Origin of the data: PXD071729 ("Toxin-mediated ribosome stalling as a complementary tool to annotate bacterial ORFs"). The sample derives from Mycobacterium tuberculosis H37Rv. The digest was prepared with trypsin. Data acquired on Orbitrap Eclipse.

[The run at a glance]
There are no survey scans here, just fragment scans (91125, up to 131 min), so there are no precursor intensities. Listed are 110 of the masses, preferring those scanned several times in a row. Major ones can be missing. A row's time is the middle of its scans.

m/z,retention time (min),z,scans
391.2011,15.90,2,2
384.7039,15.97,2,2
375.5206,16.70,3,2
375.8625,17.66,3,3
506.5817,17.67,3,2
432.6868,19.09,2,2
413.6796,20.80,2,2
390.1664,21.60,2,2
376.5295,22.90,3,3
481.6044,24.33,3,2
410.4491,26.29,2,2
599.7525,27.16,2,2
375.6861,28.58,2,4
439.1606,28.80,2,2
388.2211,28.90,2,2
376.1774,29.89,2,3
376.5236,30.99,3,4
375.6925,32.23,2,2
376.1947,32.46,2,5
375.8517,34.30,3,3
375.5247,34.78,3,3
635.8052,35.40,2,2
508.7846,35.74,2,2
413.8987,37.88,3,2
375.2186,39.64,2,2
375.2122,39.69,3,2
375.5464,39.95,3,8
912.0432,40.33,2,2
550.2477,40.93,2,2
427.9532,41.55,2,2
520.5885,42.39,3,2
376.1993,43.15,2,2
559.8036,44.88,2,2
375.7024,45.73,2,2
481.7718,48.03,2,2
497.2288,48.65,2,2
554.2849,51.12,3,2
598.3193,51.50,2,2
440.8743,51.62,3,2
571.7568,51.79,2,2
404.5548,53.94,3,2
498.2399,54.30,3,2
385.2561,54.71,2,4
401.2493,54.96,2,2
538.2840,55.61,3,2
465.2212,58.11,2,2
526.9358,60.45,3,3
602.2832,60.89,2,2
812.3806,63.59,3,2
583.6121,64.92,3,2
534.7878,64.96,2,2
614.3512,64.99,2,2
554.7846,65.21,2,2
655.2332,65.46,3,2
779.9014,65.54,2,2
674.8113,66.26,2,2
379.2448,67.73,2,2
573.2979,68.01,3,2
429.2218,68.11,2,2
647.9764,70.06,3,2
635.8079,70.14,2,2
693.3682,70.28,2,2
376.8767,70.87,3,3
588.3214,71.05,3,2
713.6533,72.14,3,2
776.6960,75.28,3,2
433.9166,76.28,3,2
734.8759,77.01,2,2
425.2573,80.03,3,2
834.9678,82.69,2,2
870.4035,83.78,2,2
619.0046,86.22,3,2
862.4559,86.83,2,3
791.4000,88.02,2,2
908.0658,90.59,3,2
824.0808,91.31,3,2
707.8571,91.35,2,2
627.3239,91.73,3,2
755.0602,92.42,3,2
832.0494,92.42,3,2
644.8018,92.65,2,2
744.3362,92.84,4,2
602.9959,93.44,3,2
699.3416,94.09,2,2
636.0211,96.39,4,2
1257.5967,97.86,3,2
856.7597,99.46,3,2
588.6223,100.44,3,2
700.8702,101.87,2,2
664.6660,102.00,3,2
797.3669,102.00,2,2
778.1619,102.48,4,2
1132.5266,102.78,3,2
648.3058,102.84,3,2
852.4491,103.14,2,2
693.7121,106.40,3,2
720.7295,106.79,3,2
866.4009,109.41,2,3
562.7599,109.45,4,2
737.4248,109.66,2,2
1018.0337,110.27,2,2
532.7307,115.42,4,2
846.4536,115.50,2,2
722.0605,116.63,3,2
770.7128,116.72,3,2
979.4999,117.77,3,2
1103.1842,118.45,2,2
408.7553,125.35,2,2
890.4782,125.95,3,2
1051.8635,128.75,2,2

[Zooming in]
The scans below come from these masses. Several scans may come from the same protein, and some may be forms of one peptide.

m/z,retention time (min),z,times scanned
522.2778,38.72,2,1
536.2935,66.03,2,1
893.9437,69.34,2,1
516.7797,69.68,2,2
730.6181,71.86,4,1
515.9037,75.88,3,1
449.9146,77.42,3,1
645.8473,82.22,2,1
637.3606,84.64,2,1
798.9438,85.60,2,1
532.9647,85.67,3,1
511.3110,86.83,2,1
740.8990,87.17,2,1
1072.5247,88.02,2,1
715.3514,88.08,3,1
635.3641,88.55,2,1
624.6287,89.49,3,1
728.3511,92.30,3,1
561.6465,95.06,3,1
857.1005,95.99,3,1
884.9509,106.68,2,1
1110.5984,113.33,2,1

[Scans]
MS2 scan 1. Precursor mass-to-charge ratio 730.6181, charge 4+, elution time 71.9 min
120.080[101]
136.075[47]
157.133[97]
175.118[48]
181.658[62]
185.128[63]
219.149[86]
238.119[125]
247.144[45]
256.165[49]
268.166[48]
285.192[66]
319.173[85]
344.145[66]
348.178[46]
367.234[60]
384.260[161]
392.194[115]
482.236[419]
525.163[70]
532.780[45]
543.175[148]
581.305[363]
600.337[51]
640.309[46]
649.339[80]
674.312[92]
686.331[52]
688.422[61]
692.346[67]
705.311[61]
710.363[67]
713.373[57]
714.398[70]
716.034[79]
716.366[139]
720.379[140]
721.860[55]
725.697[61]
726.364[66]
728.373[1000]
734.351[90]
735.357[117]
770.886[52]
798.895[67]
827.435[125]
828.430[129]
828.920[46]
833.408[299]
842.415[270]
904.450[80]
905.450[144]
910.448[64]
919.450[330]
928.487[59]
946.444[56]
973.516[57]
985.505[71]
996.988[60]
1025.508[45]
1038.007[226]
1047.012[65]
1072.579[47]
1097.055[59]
Marked peaks:
175.118: y1 +R
319.173: y3 +SG
482.236: y4 +Y
581.305: y5 +V
728.373: y6 +F
827.435: y7 +V
928.487: y8 +T
985.505: y9 +G
185.128: b2 +AL
256.165: b3 +A
649.339: b7
720.379: b8 +A
973.516: b11 +PGV
1072.579: b12 +V
798.895: b17^2
842.415: b18^2 +S
919.450: b20^2 +PG
1047.012: b23^2 +PGT
710.363: y6-H2O
532.780: y10-H2O^2
833.408: b18-H2O^2
910.448: b20-H2O^2
1038.007: b23-H2O^2
157.133: a2
726.364: parent-NH3^4
219.149: internal VF-CO
247.144: internal VF
120.080: immonium F
136.075: immonium Y
Shortlist:
  ALAAGQHAPGVVSHQDGSPGPGTVFVYSGR, 0.99
Protein: Phenolphthiocerol/phthiocerol polyketide synthase subunit B (ppsB, P9WQE5)

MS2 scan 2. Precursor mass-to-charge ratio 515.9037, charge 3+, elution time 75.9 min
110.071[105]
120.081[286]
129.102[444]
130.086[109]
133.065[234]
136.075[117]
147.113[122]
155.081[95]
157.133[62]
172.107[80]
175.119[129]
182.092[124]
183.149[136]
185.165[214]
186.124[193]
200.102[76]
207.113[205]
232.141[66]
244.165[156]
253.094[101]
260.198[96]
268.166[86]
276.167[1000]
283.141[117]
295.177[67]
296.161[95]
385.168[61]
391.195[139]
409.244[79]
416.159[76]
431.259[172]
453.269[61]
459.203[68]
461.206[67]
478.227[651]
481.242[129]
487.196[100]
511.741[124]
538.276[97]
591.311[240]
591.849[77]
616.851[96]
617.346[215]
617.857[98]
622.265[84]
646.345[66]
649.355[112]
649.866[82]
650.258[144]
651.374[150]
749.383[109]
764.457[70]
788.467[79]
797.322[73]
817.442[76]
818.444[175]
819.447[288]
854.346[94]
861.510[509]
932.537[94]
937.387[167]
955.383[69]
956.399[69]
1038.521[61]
Marked peaks:
175.119: y1 +R
276.167: y2 +T
391.195: y3 +D
478.227: y4 +S
591.311: y5 +L
296.161: y5^2
749.383: y7 +GT
487.196: b4
650.258: b5 +Y
797.322: b6 +F
854.346: b7 +G
955.383: b8 +T
461.206: y4-NH3
937.387: b8-H2O
207.113: a2
459.203: a4
622.265: a5
416.159: internal DHY
110.071: immonium H
120.081: immonium F
136.075: immonium Y
Shortlist:
  SFDHYFGTLSDTR, 0.99
Protein: Phospholipase C B (plcB, P9WIB3)
Likely interfering peptide: QAIADGKPILEYVK (3+, m/z 515.63): y1 147.113, b2 200.102, y3 409.244, y5 651.374, y6 764.457, y7 861.510

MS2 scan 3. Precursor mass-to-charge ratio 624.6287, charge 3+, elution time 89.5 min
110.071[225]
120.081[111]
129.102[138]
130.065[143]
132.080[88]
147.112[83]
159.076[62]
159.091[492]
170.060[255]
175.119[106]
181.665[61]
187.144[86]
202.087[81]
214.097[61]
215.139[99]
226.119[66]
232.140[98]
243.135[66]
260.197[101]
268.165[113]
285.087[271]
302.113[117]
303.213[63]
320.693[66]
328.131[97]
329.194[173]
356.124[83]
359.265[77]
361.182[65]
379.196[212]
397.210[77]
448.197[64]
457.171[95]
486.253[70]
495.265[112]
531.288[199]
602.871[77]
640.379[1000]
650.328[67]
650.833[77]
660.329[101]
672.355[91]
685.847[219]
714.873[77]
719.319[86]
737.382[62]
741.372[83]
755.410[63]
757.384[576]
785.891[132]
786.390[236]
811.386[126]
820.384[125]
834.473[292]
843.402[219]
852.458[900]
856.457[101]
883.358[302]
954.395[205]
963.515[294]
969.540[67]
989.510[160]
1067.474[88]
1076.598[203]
Marked peaks:
175.119: y1 +R
232.140: y2 +G
329.194: y3 +P
640.379: y6 +PLT
320.693: y6^2
755.410: y7 +D
852.458: y8 +P
989.510: y9 +H
495.265: y9^2
650.328: y11^2 +FY
685.847: y12^2 +A
785.891: y14^2 +AE
843.402: y15^2 +D
302.113: b2 +WD
883.358: b7
486.253: y9-H2O^2
741.372: y13-H2O^2
187.144: internal LT-CO
215.139: internal LT
448.197: internal FYH
110.071: immonium H
120.081: immonium F
159.091: immonium W
650.833: y11^2 iso1
786.390: y14^2 iso1
Shortlist:
  WDAEAFYHPDPLTPGR, 0.99
Protein: Phenolphthiocerol/phthiocerol polyketide synthase subunit B (ppsB, P9WQE5)
Likely interfering peptide: ATLENDFVVLK (2+, m/z 624.85): y1 147.112, y2 260.197, y3 359.265, y7 834.473, y8 963.515, y9 1076.598

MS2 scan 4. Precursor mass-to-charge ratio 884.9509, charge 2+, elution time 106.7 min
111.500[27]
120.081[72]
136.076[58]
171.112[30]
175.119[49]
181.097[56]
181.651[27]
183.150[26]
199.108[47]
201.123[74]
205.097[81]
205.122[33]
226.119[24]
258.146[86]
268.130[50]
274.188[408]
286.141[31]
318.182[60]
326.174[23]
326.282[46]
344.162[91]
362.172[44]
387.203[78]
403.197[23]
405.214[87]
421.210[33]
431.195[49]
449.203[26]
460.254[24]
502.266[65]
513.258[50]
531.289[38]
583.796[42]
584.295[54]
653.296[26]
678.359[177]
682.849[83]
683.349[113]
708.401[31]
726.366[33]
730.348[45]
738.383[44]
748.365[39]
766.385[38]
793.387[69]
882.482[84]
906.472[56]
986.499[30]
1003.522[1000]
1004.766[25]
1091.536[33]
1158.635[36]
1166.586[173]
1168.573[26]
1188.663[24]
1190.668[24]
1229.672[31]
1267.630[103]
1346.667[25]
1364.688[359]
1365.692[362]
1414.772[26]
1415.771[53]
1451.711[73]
Marked peaks:
175.119: y1 +R
274.188: y2 +V
460.254: y4 +AD
531.289: y5 +A
678.359: y6 +F
793.387: y7 +D
906.472: y8 +L
1003.522: y9 +P
1166.586: y10 +Y
583.796: y10^2
1267.630: y11 +T
1364.688: y12 +P
682.849: y12^2
1451.711: y13 +S
726.366: y13^2
205.097: b2 +FG
318.182: b3 +I
405.214: b4 +S
502.266: b5 +P
766.385: b7 +TY
1091.536: b10 +PLD
986.499: y9-NH3
1346.667: y12-H2O
387.203: b4-H2O
748.365: b7-H2O
738.383: a7
171.112: internal GI
181.097: internal PT-H2O
199.108: internal PT
201.123: internal IS
258.146: internal GIS
268.130: internal SPT-H2O
286.141: internal SPT
326.174: internal PLD
344.162: internal PTY-H2O
362.172: internal PTY
449.203: internal SPTY
120.081: immonium F
136.076: immonium Y
584.295: y10^2 iso1
683.349: y12^2 iso1
1365.692: y12 iso1
Shortlist:
  FGISPTYPLDFAADVR, 0.99
Protein: Phospholipase C B (plcB, P9WIB3)

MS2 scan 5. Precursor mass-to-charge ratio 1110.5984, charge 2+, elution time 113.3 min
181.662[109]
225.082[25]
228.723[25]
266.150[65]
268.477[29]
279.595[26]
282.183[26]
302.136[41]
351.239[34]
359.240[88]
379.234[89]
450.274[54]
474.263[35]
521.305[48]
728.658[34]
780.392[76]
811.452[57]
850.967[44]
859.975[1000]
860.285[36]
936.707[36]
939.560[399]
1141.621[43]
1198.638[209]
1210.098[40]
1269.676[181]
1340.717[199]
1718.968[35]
Marked peaks:
359.240: y3 +ALR
474.263: y4 +D
939.560: y9
1141.621: y11 +SD
1198.638: y12 +G
1269.676: y13 +A
1340.717: y14 +A
811.452: y17^2 +PAL
1718.968: y18 +P
859.975: y18^2
302.136: b3 +VDS
850.967: y18-H2O^2
266.150: internal PPA
282.183: internal PAL
379.234: internal PPAL
450.274: internal PPALA
521.305: internal PPALAA
Shortlist:
  VDSLSPPALAAGSDPAALLDALR, 0.90
Protein: Phenolphthiocerol/phthiocerol polyketide synthase subunit B (ppsB, P9WQE5)

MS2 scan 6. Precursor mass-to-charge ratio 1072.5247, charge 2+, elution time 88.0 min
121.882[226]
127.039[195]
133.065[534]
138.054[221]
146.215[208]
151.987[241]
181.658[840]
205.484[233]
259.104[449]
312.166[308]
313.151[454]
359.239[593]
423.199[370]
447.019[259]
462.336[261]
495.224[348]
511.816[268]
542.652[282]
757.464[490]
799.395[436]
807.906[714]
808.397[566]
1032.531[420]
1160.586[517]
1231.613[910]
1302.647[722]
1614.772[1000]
Marked peaks:
359.239: y3 +ALR
757.464: y7
1032.531: y9 +C(+57.02)D
1160.586: y10 +Q
1231.613: y11 +A
1302.647: y12 +A
1614.772: y15 +PNT
807.906: y15^2
259.104: b3 +SNG
799.395: y15-NH3^2
313.151: internal PNT
Shortlist:
  SNGVTAPNTAAQC(+57.02)DVIADALR, 0.90
Protein: Phenolphthiocerol/phthiocerol polyketide synthase subunit B (ppsB, P9WQE5)

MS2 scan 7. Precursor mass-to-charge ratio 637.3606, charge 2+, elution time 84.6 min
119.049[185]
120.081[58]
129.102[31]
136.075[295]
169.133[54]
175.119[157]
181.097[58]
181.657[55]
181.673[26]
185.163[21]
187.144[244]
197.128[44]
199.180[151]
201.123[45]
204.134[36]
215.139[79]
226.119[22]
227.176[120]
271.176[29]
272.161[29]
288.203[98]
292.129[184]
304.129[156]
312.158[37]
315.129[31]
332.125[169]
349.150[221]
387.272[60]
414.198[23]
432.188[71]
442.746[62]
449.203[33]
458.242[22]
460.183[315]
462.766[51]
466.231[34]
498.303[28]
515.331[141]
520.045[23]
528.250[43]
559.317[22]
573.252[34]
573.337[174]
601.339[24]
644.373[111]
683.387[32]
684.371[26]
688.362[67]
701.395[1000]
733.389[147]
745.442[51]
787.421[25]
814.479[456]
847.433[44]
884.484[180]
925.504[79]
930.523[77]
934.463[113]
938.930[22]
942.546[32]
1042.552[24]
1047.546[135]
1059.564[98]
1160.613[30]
Marked peaks:
466.231: y3 +W(+3.99)EK
733.389: y6 +PAV
847.433: y7 +N
934.463: y8 +S
1047.546: y9 +L
227.176: b2 +IL
129.102: y1-H2O
449.203: y3-NH3
199.180: a2
Shortlist:
  ILLSNPAVW(+3.99)EK, 0.40
  none of these, 0.60
Protein: Phospholipase C B (plcB, P9WIB3) (or a close relative), if the peptide is right

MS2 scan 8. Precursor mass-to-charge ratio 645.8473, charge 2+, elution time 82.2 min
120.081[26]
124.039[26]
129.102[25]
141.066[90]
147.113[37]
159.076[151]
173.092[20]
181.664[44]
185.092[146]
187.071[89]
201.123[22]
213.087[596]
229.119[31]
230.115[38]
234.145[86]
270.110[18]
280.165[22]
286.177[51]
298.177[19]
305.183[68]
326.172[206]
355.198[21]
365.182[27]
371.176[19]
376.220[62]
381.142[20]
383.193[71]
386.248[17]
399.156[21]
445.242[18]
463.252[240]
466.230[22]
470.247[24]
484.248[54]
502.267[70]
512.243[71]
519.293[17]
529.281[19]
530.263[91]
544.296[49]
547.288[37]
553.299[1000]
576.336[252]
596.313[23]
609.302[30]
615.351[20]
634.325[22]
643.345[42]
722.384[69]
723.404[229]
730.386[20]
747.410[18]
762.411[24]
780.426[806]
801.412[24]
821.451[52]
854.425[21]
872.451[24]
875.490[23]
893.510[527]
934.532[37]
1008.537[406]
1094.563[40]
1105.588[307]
Marked peaks:
609.302: y5
722.384: y6 +I
821.451: y7 +V
934.532: y8 +L
1094.563: y9 +C(+57.02)
596.313: y10^2 +P
470.247: b4
Shortlist:
  VPC(+57.02)LVISPYSR, 0.60
  VPC(+57.02)IVISPYSR, 0.30
The sequence fits with Ile and with Leu.
Protein: Phospholipase C B (plcB, P9WIB3) (or a close relative)
Likely interfering peptide: GEPDLGFISAASK (2+, m/z 646.33): y1 147.113, b2 187.071, y2 234.145, y3 305.183, y4 376.220, y5 463.252, y6 576.336, y7 723.404, y8 780.426, y9 893.510, y10 1008.537, y11 1105.588

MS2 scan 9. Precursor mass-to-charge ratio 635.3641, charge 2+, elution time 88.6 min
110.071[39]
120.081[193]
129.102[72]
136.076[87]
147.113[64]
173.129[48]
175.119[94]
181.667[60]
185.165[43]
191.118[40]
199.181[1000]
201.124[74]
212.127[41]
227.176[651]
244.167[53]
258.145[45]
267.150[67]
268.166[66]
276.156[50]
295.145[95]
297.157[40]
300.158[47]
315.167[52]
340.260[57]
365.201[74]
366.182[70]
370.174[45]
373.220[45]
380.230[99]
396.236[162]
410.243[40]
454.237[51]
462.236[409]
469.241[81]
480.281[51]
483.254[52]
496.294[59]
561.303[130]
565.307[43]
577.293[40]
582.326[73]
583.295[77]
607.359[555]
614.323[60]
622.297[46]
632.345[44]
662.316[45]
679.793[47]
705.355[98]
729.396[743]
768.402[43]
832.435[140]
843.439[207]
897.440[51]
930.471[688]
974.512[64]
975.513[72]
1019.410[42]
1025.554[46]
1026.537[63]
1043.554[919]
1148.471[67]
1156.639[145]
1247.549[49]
Marked peaks:
147.113: y1 +K
276.156: y2 +E
462.236: y3 +W
561.303: y4 +V
632.345: y5 +A
729.396: y6 +P
365.201: y6^2
843.439: y7 +N
930.471: y8 +S
1043.554: y9 +L
1156.639: y10 +L
227.176: b2 +IL
340.260: b3 +L
129.102: y1-H2O
258.145: y2-H2O
1026.537: y9-NH3
199.181: a2
173.129: internal LS-CO
201.124: internal LS
268.166: internal PAV
297.157: internal LSN-H2O
315.167: internal LSN
370.174: internal SNPA
Shortlist:
  ILLSNPAVWEK, 0.99
Protein: Phospholipase C B (plcB, P9WIB3) (or a close relative)

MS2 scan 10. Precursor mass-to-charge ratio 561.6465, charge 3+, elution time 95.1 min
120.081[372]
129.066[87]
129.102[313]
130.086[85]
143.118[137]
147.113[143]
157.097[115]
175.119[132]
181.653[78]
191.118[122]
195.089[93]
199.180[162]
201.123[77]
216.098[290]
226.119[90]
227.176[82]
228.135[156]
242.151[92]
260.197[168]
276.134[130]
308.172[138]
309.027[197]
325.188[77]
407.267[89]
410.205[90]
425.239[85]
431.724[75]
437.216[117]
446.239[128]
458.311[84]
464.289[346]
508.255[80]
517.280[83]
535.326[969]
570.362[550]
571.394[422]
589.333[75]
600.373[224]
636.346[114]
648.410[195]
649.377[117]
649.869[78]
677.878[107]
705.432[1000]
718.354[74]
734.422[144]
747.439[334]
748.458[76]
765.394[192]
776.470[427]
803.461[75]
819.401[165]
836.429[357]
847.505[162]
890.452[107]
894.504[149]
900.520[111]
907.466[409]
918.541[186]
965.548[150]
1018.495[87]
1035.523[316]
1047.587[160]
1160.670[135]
Marked peaks:
147.113: y1 +K
260.197: y2 +I
407.267: y3 +F
464.289: y4 +G
535.326: y5 +A
648.410: y6 +I
705.432: y7 +G
776.470: y8 +A
847.505: y9 +A
918.541: y10 +A
1047.587: y11 +E
1160.670: y12 +L
677.878: y14^2 +GH
734.422: y15^2 +I
216.098: b2 +TN
636.346: b6
765.394: b7 +E
836.429: b8 +A
907.466: b9 +A
1035.523: b11 +AG
129.102: y1-H2O
130.086: y1-NH3
819.401: b8-NH3
410.205: b8-NH3^2
1018.495: b11-NH3
129.066: internal AG
195.089: internal GH
228.135: internal NI
242.151: internal AGI
276.134: internal AGF
308.172: internal IGH
437.216: internal GHLE
120.081: immonium F
Shortlist:
  TNIGHLEAAAGIAGFIK, 0.99
Protein: Phenolphthiocerol/phthiocerol polyketide synthase subunit B (ppsB, P9WQE5)

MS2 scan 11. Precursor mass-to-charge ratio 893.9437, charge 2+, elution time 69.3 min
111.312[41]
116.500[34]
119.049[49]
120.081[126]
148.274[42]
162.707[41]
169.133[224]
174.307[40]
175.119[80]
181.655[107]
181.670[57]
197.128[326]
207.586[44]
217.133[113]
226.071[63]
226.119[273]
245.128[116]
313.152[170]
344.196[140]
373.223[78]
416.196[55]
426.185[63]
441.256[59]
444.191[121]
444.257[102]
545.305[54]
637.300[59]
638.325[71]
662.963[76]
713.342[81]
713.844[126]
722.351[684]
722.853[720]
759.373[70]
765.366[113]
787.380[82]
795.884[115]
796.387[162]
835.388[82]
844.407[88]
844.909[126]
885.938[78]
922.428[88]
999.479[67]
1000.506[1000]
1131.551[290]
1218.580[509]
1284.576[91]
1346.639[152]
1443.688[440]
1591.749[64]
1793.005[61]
Marked peaks:
175.119: y1 +R
373.223: y3 +PT
444.257: y4 +A
545.305: y5 +T
1000.506: y9
1131.551: y10 +M
1218.580: y11 +S
1346.639: y12 +Q
1443.688: y13 +P
722.351: y13^2
795.884: y14^2 +F
844.407: y15^2 +P
197.128: b2 +VP
344.196: b3 +F
441.256: b4 +P
787.380: b7 +QSM
713.342: y13-H2O^2
713.844: y13-NH3^2
638.325: b6-H2O
169.133: a2
217.133: internal PF-CO
226.119: internal PQ
245.128: internal PF
313.152: internal PQS
444.191: internal PQSM
120.081: immonium F
722.853: y13^2 iso1
796.387: y14^2 iso1
844.909: y15^2 iso1
Shortlist:
  VPFPQSMPTQETAPTR, 0.99
Protein: Phospholipase C B (plcB, P9WIB3)

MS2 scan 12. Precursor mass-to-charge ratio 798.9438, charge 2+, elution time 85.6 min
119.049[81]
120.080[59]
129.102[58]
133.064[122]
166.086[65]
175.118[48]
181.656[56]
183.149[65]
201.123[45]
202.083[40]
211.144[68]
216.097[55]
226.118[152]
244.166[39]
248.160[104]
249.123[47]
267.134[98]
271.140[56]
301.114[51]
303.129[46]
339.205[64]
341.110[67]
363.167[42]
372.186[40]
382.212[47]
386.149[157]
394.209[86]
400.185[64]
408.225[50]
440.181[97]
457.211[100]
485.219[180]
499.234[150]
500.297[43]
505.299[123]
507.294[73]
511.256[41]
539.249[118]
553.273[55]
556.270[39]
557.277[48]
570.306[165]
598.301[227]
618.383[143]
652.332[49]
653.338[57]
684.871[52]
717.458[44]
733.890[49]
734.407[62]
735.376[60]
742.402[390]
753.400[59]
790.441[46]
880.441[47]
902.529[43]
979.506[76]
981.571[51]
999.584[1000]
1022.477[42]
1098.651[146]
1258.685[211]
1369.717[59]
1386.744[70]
Marked peaks:
248.160: y2 +TK
505.299: y5 +GTV
618.383: y6 +L
717.458: y7 +V
902.529: y9 +NA
999.584: y10 +P
500.297: y10^2
1098.651: y11 +V
1258.685: y12 +C(+57.02)
1386.744: y13 +Q
742.402: y14^2 +P
211.144: b2 +LP
339.205: b3 +Q
499.234: b4 +C(+57.02)
598.301: b5 +V
880.441: b8 +PNA
979.506: b9 +V
129.102: y1-H2O
981.571: y10-H2O
1369.717: y13-NH3
684.871: y13-H2O^2
733.890: y14-NH3^2
183.149: a2
570.306: a5
790.441: parent-NH3^2
201.123: internal TV
226.118: internal PQ
382.212: internal VPNA
386.149: internal PQC(+57.02)
485.219: internal PQC(+57.02)V
Shortlist:
  LPQC(+57.02)VPNAVLGTVTK, 0.99
Protein: Phospholipase C B (plcB, P9WIB3)

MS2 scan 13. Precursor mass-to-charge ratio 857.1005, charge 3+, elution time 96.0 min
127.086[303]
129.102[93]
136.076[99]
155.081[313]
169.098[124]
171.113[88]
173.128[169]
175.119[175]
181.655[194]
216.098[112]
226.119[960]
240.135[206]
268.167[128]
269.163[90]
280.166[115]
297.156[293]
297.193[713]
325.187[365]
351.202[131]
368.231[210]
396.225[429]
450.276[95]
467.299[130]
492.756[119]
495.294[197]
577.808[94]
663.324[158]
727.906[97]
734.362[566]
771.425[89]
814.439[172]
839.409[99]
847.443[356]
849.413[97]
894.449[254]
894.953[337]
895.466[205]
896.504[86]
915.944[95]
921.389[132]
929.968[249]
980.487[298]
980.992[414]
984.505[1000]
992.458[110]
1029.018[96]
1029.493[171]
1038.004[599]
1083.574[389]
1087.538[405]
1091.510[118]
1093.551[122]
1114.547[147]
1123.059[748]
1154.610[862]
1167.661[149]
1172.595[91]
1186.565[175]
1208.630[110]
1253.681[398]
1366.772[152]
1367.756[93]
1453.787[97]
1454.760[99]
Marked peaks:
175.119: y1 +R
663.324: y5
734.362: y6 +A
847.443: y7 +L
984.505: y8 +H
492.756: y8^2
1083.574: y9 +V
1154.610: y10 +A
577.808: y10^2
1253.681: y11 +V
1366.772: y12 +L
1453.787: y13 +S
814.439: y15^2 +SS
894.449: y16^2 +C(+57.02)
929.968: y17^2 +A
980.487: y18^2 +T
1038.004: y19^2 +D
1087.538: y20^2 +V
1123.059: y21^2 +A
1172.595: y22^2 +V
155.081: b2 +GP
226.119: b3 +A
325.187: b4 +V
396.225: b5 +A
495.294: b6 +V
1029.493: y19-NH3^2
1114.547: y21-NH3^2
127.086: a2
297.193: a4
368.231: a5
467.299: a6
169.098: internal PA
171.113: internal AV
216.098: internal QS
268.167: internal PAV
894.953: y16^2 iso1
980.992: y18^2 iso1
Shortlist:
  GPAVAVDTAC(+57.02)SSSLVAVHLAC(+57.02)QSLR, 0.99
Protein: Phenolphthiocerol/phthiocerol polyketide synthase subunit B (ppsB, P9WQE5)

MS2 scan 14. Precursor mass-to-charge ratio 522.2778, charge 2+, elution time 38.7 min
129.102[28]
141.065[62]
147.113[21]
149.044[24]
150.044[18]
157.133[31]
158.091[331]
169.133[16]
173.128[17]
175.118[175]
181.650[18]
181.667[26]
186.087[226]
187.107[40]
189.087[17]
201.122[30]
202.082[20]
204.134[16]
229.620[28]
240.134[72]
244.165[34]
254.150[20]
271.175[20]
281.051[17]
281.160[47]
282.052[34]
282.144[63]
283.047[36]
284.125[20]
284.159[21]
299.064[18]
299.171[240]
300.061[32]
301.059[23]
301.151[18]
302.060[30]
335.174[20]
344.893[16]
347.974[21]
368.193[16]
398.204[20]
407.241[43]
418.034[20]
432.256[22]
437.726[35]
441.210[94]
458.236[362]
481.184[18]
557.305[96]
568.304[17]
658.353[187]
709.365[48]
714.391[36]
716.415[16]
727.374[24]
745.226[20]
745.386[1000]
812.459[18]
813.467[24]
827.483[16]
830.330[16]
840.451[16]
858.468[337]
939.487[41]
Marked peaks:
175.118: y1 +R
458.236: y4 +PAD
557.305: y5 +V
658.353: y6 +T
745.386: y7 +S
858.468: y8 +I
186.087: b2 +NA
299.171: b3 +I
441.210: y4-NH3
727.374: y7-H2O
840.451: y8-H2O
281.160: b3-H2O
282.144: b3-NH3
368.193: b4-H2O
568.304: b6-H2O
158.091: a2
271.175: a3
173.128: internal IS-CO
189.087: internal ST
201.122: internal IS
284.125: internal PAD
Shortlist:
  NAISTVPADR, 0.99
Protein: Phenolphthiocerol/phthiocerol polyketide synthase subunit B (ppsB, P9WQE5)

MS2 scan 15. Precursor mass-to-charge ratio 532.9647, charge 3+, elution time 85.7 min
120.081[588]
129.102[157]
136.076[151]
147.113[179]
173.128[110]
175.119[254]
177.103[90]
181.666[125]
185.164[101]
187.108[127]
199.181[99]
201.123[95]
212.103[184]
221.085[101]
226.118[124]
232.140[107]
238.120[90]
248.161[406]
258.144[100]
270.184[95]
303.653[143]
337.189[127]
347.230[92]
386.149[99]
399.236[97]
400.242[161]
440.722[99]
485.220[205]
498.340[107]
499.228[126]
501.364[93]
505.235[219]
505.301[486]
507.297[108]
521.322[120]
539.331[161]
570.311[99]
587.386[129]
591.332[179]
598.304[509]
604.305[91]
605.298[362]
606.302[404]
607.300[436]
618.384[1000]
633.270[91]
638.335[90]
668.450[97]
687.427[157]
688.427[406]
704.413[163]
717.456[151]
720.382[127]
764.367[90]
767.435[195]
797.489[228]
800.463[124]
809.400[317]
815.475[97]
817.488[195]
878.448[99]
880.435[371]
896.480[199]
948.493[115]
Same neutral mass as scan 12, in a different charge state and at about the same time. The peaks in common include that scan's b5, b8, y2, y5, y6 and y7.
Marked peaks:
147.113: y1 +K
248.161: y2 +T
347.230: y3 +V
505.301: y5 +GT
618.384: y6 +L
717.456: y7 +V
598.304: b5
809.400: b7 +PN
880.435: b8 +A
129.102: y1-H2O
570.311: a5
258.144: internal GTV
270.184: internal VLG
386.149: internal PQC(+57.02)
485.220: internal PQC(+57.02)V
Shortlist:
  LPQC(+57.02)VPNAVLGTVTK, 0.99
Protein: Phospholipase C B (plcB, P9WIB3)

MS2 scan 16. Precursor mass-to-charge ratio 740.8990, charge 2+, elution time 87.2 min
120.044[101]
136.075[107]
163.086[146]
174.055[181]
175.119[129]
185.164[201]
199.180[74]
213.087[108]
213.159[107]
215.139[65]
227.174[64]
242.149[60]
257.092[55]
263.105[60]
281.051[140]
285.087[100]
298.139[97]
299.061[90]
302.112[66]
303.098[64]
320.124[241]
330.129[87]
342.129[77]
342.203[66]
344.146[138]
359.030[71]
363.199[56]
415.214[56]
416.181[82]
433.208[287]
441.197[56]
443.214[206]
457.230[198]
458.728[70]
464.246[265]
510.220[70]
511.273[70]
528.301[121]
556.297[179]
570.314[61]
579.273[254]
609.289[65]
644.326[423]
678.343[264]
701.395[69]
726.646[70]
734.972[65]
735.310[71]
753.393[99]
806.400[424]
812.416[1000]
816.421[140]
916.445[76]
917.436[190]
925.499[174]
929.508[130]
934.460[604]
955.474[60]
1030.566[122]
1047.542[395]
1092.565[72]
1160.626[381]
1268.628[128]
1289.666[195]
Marked peaks:
644.326: y6
812.416: y8 +PA
925.499: y9 +L
1268.628: y12 +DDL
213.159: b2 +IV
443.214: b4 +DD
556.297: b5 +L
185.164: a2
528.301: a5
298.139: internal APE
330.129: internal VDD
342.129: internal PED
342.203: internal DLL
344.146: internal DDL
441.197: internal PEDV
457.230: internal DDLL
510.220: internal PAPED
609.289: internal PAPEDV
Shortlist:
  IVDDLLPAPEDVGK, 0.90
Protein: Phenolphthiocerol/phthiocerol polyketide synthase subunit B (ppsB, P9WQE5)

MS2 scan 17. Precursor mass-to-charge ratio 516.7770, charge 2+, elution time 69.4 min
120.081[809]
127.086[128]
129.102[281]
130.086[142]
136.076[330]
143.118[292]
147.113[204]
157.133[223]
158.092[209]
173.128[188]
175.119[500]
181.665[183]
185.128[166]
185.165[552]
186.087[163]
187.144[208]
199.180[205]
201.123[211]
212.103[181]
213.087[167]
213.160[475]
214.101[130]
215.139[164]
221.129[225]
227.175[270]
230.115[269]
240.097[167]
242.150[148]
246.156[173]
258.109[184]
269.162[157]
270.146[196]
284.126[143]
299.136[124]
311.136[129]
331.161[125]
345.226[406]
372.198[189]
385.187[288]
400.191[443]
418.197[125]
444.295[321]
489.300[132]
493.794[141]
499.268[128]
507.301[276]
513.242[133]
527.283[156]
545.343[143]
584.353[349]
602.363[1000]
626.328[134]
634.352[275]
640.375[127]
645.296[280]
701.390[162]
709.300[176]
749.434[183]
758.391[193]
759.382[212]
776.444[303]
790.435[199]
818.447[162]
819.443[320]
Marked peaks:
175.119: y1 +R
246.156: y2 +A
345.226: y3 +V
444.295: y4 +V
545.343: y5 +T
602.363: y6 +G
749.434: y7 +F
284.126: b3 +(-17.03)-QAT
158.092: y1-NH3
584.353: y6-H2O
120.081: immonium F
Shortlist:
  (-17.03)-QATFGTVVAR, 0.99
Protein: Phenolphthiocerol/phthiocerol polyketide synthase subunit B (ppsB, P9WQE5)

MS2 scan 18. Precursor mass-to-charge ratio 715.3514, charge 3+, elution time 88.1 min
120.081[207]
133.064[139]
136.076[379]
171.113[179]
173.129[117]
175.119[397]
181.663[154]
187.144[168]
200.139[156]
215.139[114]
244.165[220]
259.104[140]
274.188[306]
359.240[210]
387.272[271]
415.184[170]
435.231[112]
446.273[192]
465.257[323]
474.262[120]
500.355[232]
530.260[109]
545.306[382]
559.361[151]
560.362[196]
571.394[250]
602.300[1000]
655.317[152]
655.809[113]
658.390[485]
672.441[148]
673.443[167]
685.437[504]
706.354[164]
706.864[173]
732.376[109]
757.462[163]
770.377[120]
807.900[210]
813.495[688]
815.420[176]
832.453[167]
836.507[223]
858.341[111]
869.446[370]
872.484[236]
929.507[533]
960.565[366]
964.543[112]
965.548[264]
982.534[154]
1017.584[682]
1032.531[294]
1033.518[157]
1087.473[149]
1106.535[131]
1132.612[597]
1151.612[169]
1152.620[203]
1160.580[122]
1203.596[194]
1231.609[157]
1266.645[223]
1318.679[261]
Same neutral mass as scan 6, in a different charge state and at about the same time. Shared peaks include that scan's b3, y3, y7, y9, y10, y11 and y15^2.
Marked peaks:
175.119: y1 +R
359.240: y3 +AL
474.262: y4 +D
545.306: y5 +A
658.390: y6 +I
757.462: y7 +V
872.484: y8 +D
1032.531: y9 +C(+57.02)
1160.580: y10 +Q
1231.609: y11 +A
807.900: y15^2
259.104: b3 +SNG
530.260: b6 +VTA
Shortlist:
  SNGVTAPNTAAQC(+57.02)DVIADALR, 0.99
Protein: Phenolphthiocerol/phthiocerol polyketide synthase subunit B (ppsB, P9WQE5)

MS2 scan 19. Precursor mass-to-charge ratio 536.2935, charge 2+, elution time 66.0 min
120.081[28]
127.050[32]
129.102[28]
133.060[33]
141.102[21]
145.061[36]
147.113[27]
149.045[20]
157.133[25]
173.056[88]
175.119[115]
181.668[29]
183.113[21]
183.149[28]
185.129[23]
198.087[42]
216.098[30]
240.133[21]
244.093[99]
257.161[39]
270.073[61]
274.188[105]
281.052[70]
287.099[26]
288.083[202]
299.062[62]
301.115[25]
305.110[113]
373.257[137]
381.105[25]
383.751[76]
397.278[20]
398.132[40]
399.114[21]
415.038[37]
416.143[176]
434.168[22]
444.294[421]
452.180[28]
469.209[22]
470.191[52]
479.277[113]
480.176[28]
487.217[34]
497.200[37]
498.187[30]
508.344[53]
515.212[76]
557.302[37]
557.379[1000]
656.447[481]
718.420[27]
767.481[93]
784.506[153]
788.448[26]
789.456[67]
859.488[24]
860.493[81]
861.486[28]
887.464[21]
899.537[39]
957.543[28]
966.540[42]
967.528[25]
Marked peaks:
175.119: y1 +R
274.188: y2 +V
373.257: y3 +V
444.294: y4 +A
557.379: y5 +L
656.447: y6 +V
784.506: y7 +Q
899.537: y8 +D
173.056: b2 +DG
288.083: b3 +D
416.143: b4 +Q
515.212: b5 +V
257.161: y2-NH3
767.481: y7-NH3
270.073: b3-H2O
398.132: b4-H2O
399.114: b4-NH3
497.200: b5-H2O
498.187: b5-NH3
145.061: a2
487.217: a5
157.133: internal LA-CO
185.129: internal LA
216.098: internal DQ-CO
244.093: internal DQ
301.115: internal GDQ
Shortlist:
  DGDQVLAVVR, 0.99
Protein: Phenolphthiocerol/phthiocerol polyketide synthase subunit B (ppsB, P9WQE5)

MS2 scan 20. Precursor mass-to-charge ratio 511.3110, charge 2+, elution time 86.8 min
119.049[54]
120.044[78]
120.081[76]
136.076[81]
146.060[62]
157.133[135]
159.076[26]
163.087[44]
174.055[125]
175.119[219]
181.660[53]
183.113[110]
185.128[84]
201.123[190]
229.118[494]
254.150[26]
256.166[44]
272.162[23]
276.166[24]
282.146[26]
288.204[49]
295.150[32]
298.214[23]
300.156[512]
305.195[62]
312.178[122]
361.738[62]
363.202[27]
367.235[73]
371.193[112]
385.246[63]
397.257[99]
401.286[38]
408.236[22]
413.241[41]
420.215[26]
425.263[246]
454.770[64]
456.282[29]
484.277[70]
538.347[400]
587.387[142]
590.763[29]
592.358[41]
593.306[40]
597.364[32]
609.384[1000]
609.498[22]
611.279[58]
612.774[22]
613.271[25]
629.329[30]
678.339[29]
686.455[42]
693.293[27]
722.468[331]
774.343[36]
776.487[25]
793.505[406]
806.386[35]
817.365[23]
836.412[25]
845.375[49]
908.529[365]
Marked peaks:
175.119: y1 +R
312.178: y2 +H
425.263: y3 +L
538.347: y4 +L
609.384: y5 +A
305.195: y5^2
722.468: y6 +L
361.738: y6^2
793.505: y7 +A
397.257: y7^2
908.529: y8 +D
454.770: y8^2
229.118: b2 +LD
300.156: b3 +A
413.241: b4 +L
484.277: b5 +A
597.364: b6 +L
295.150: y2-NH3
408.236: y3-NH3
592.358: y5-NH3
282.146: b3-H2O
201.123: a2
272.162: a3
385.246: a4
456.282: a5
157.133: internal AL-CO
185.128: internal AL
256.166: internal ALA
298.214: internal LAL
371.193: internal DALA
Shortlist:
  LDALALLHR, 0.99
Protein: Phenolphthiocerol/phthiocerol polyketide synthase subunit B (ppsB, P9WQE5)

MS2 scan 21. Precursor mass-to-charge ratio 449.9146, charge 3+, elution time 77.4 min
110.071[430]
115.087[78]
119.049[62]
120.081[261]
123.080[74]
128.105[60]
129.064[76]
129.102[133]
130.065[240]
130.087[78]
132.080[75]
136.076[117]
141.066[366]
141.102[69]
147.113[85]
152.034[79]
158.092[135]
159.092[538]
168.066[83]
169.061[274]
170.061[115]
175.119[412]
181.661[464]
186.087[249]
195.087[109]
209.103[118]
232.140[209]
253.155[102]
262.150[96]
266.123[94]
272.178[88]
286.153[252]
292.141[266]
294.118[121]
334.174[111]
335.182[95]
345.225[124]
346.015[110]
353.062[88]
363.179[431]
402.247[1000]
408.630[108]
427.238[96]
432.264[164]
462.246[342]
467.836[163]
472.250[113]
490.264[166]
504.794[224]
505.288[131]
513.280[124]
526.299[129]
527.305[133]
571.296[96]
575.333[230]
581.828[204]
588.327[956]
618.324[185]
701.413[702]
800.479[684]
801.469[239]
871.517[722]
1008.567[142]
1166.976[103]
Marked peaks:
175.119: y1 +R
232.140: y2 +G
345.225: y3 +L
402.247: y4 +G
588.327: y5 +W
701.413: y6 +L
800.479: y7 +V
871.517: y8 +A
1008.567: y9 +H
504.794: y9^2
581.828: y11^2 +PG
186.087: b2 +AN
571.296: y5-NH3
286.153: y5-NH3^2
169.061: b2-NH3
266.123: b6-NH3^2
158.092: a2
195.087: internal GH
209.103: internal HA
292.141: internal PGH
363.179: internal PGHA
462.246: internal PGHAV
575.333: internal PGHAVL
110.071: immonium H
159.092: immonium W
Shortlist:
  ANPGHAVLWGLGR, 0.99
Protein: Phenolphthiocerol/phthiocerol polyketide synthase subunit B (ppsB, P9WQE5)

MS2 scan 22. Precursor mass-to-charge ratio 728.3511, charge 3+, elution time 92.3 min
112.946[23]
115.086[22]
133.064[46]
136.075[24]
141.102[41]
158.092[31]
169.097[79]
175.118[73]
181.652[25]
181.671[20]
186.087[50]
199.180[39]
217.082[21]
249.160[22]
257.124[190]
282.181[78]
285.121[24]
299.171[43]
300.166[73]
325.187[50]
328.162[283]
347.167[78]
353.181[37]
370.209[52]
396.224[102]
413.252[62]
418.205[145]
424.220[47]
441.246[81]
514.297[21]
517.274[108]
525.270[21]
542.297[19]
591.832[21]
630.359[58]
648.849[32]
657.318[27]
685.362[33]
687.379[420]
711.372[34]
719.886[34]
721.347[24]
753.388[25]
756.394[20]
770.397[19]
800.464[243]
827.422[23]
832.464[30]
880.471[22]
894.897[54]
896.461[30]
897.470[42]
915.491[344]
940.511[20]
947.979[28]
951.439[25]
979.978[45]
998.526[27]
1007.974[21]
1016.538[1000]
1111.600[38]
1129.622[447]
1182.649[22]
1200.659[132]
Marked peaks:
896.461: y7
721.347: y12^2
894.897: y15^2 +SEM
951.439: y16^2 +L
1007.974: y17^2 +L
169.097: b2 +PA
282.181: b3 +L
832.464: y7-CH4SO
141.102: a2
Shortlist:
  PALLSEMTDDDVTTM(+15.99)FRPK, 0.25
  PALLSEM(+15.99)TDDDVTTMFRPK, 0.15
  none of these, 0.60
Same sequence; the site is what is uncertain.
Protein: Phenolphthiocerol/phthiocerol polyketide synthase subunit B (ppsB, P9WQE5), if the peptide is right

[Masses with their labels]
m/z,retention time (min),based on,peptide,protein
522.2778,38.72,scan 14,NAISTVPADR,ppsB
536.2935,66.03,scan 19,DGDQVLAVVR,ppsB
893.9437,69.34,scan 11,VPFPQSMPTQETAPTR,plcB
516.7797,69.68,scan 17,(-17.03)-QATFGTVVAR,ppsB
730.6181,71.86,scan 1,ALAAGQHAPGVVSHQDGSPGPGTVFVYSGR,ppsB
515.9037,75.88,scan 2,SFDHYFGTLSDTR,plcB
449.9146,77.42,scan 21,ANPGHAVLWGLGR,ppsB
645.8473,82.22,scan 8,VPC(+57.02)LVISPYSR (I or L uncertain),plcB (or a close relative)
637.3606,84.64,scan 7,ILLSNPAVW(+3.99)EK (only a guess),"plcB (or a close relative), if the peptide is right"
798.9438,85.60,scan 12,LPQC(+57.02)VPNAVLGTVTK,plcB
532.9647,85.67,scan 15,LPQC(+57.02)VPNAVLGTVTK,plcB
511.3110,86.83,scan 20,LDALALLHR,ppsB
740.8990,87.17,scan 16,IVDDLLPAPEDVGK,ppsB
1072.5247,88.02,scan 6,SNGVTAPNTAAQC(+57.02)DVIADALR,ppsB
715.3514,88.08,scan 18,SNGVTAPNTAAQC(+57.02)DVIADALR,ppsB
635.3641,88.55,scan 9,ILLSNPAVWEK,plcB (or a close relative)
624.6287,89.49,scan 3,WDAEAFYHPDPLTPGR,ppsB
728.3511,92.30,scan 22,PALLSEMTDDDVTTM(+15.99)FRPK (only a guess),"ppsB, if the peptide is right"
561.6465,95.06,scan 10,TNIGHLEAAAGIAGFIK,ppsB
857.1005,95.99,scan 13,GPAVAVDTAC(+57.02)SSSLVAVHLAC(+57.02)QSLR,ppsB
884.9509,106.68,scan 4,FGISPTYPLDFAADVR,plcB
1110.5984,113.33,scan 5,VDSLSPPALAAGSDPAALLDALR,ppsB

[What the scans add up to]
- Scans 1, 3, 5, 6, 10, 13, 14, 16, 17, 18, 19, 20 and 21: 12 peptides of Phenolphthiocerol/phthiocerol polyketide synthase subunit B (ppsB, P9WQE5). These scans cover residues 64-89, 196-220, 286-295, 305-325, 373-389, 518-527, 538-567, 984-1006, 1070-1082, 1261-1269 and 1391-1404 of its 1538 residues. Scan 22 may belong here too.
- Scans 2, 4, 8, 9, 11, 12 and 15: 6 peptides of Phospholipase C B (plcB, P9WIB3). These scans cover residues 64-76, 283-298, 335-345, 400-410, 478-492 and 499-514 of its 521 residues. 2 of the peptides could also come from a close relative. Scan 7 may belong here too.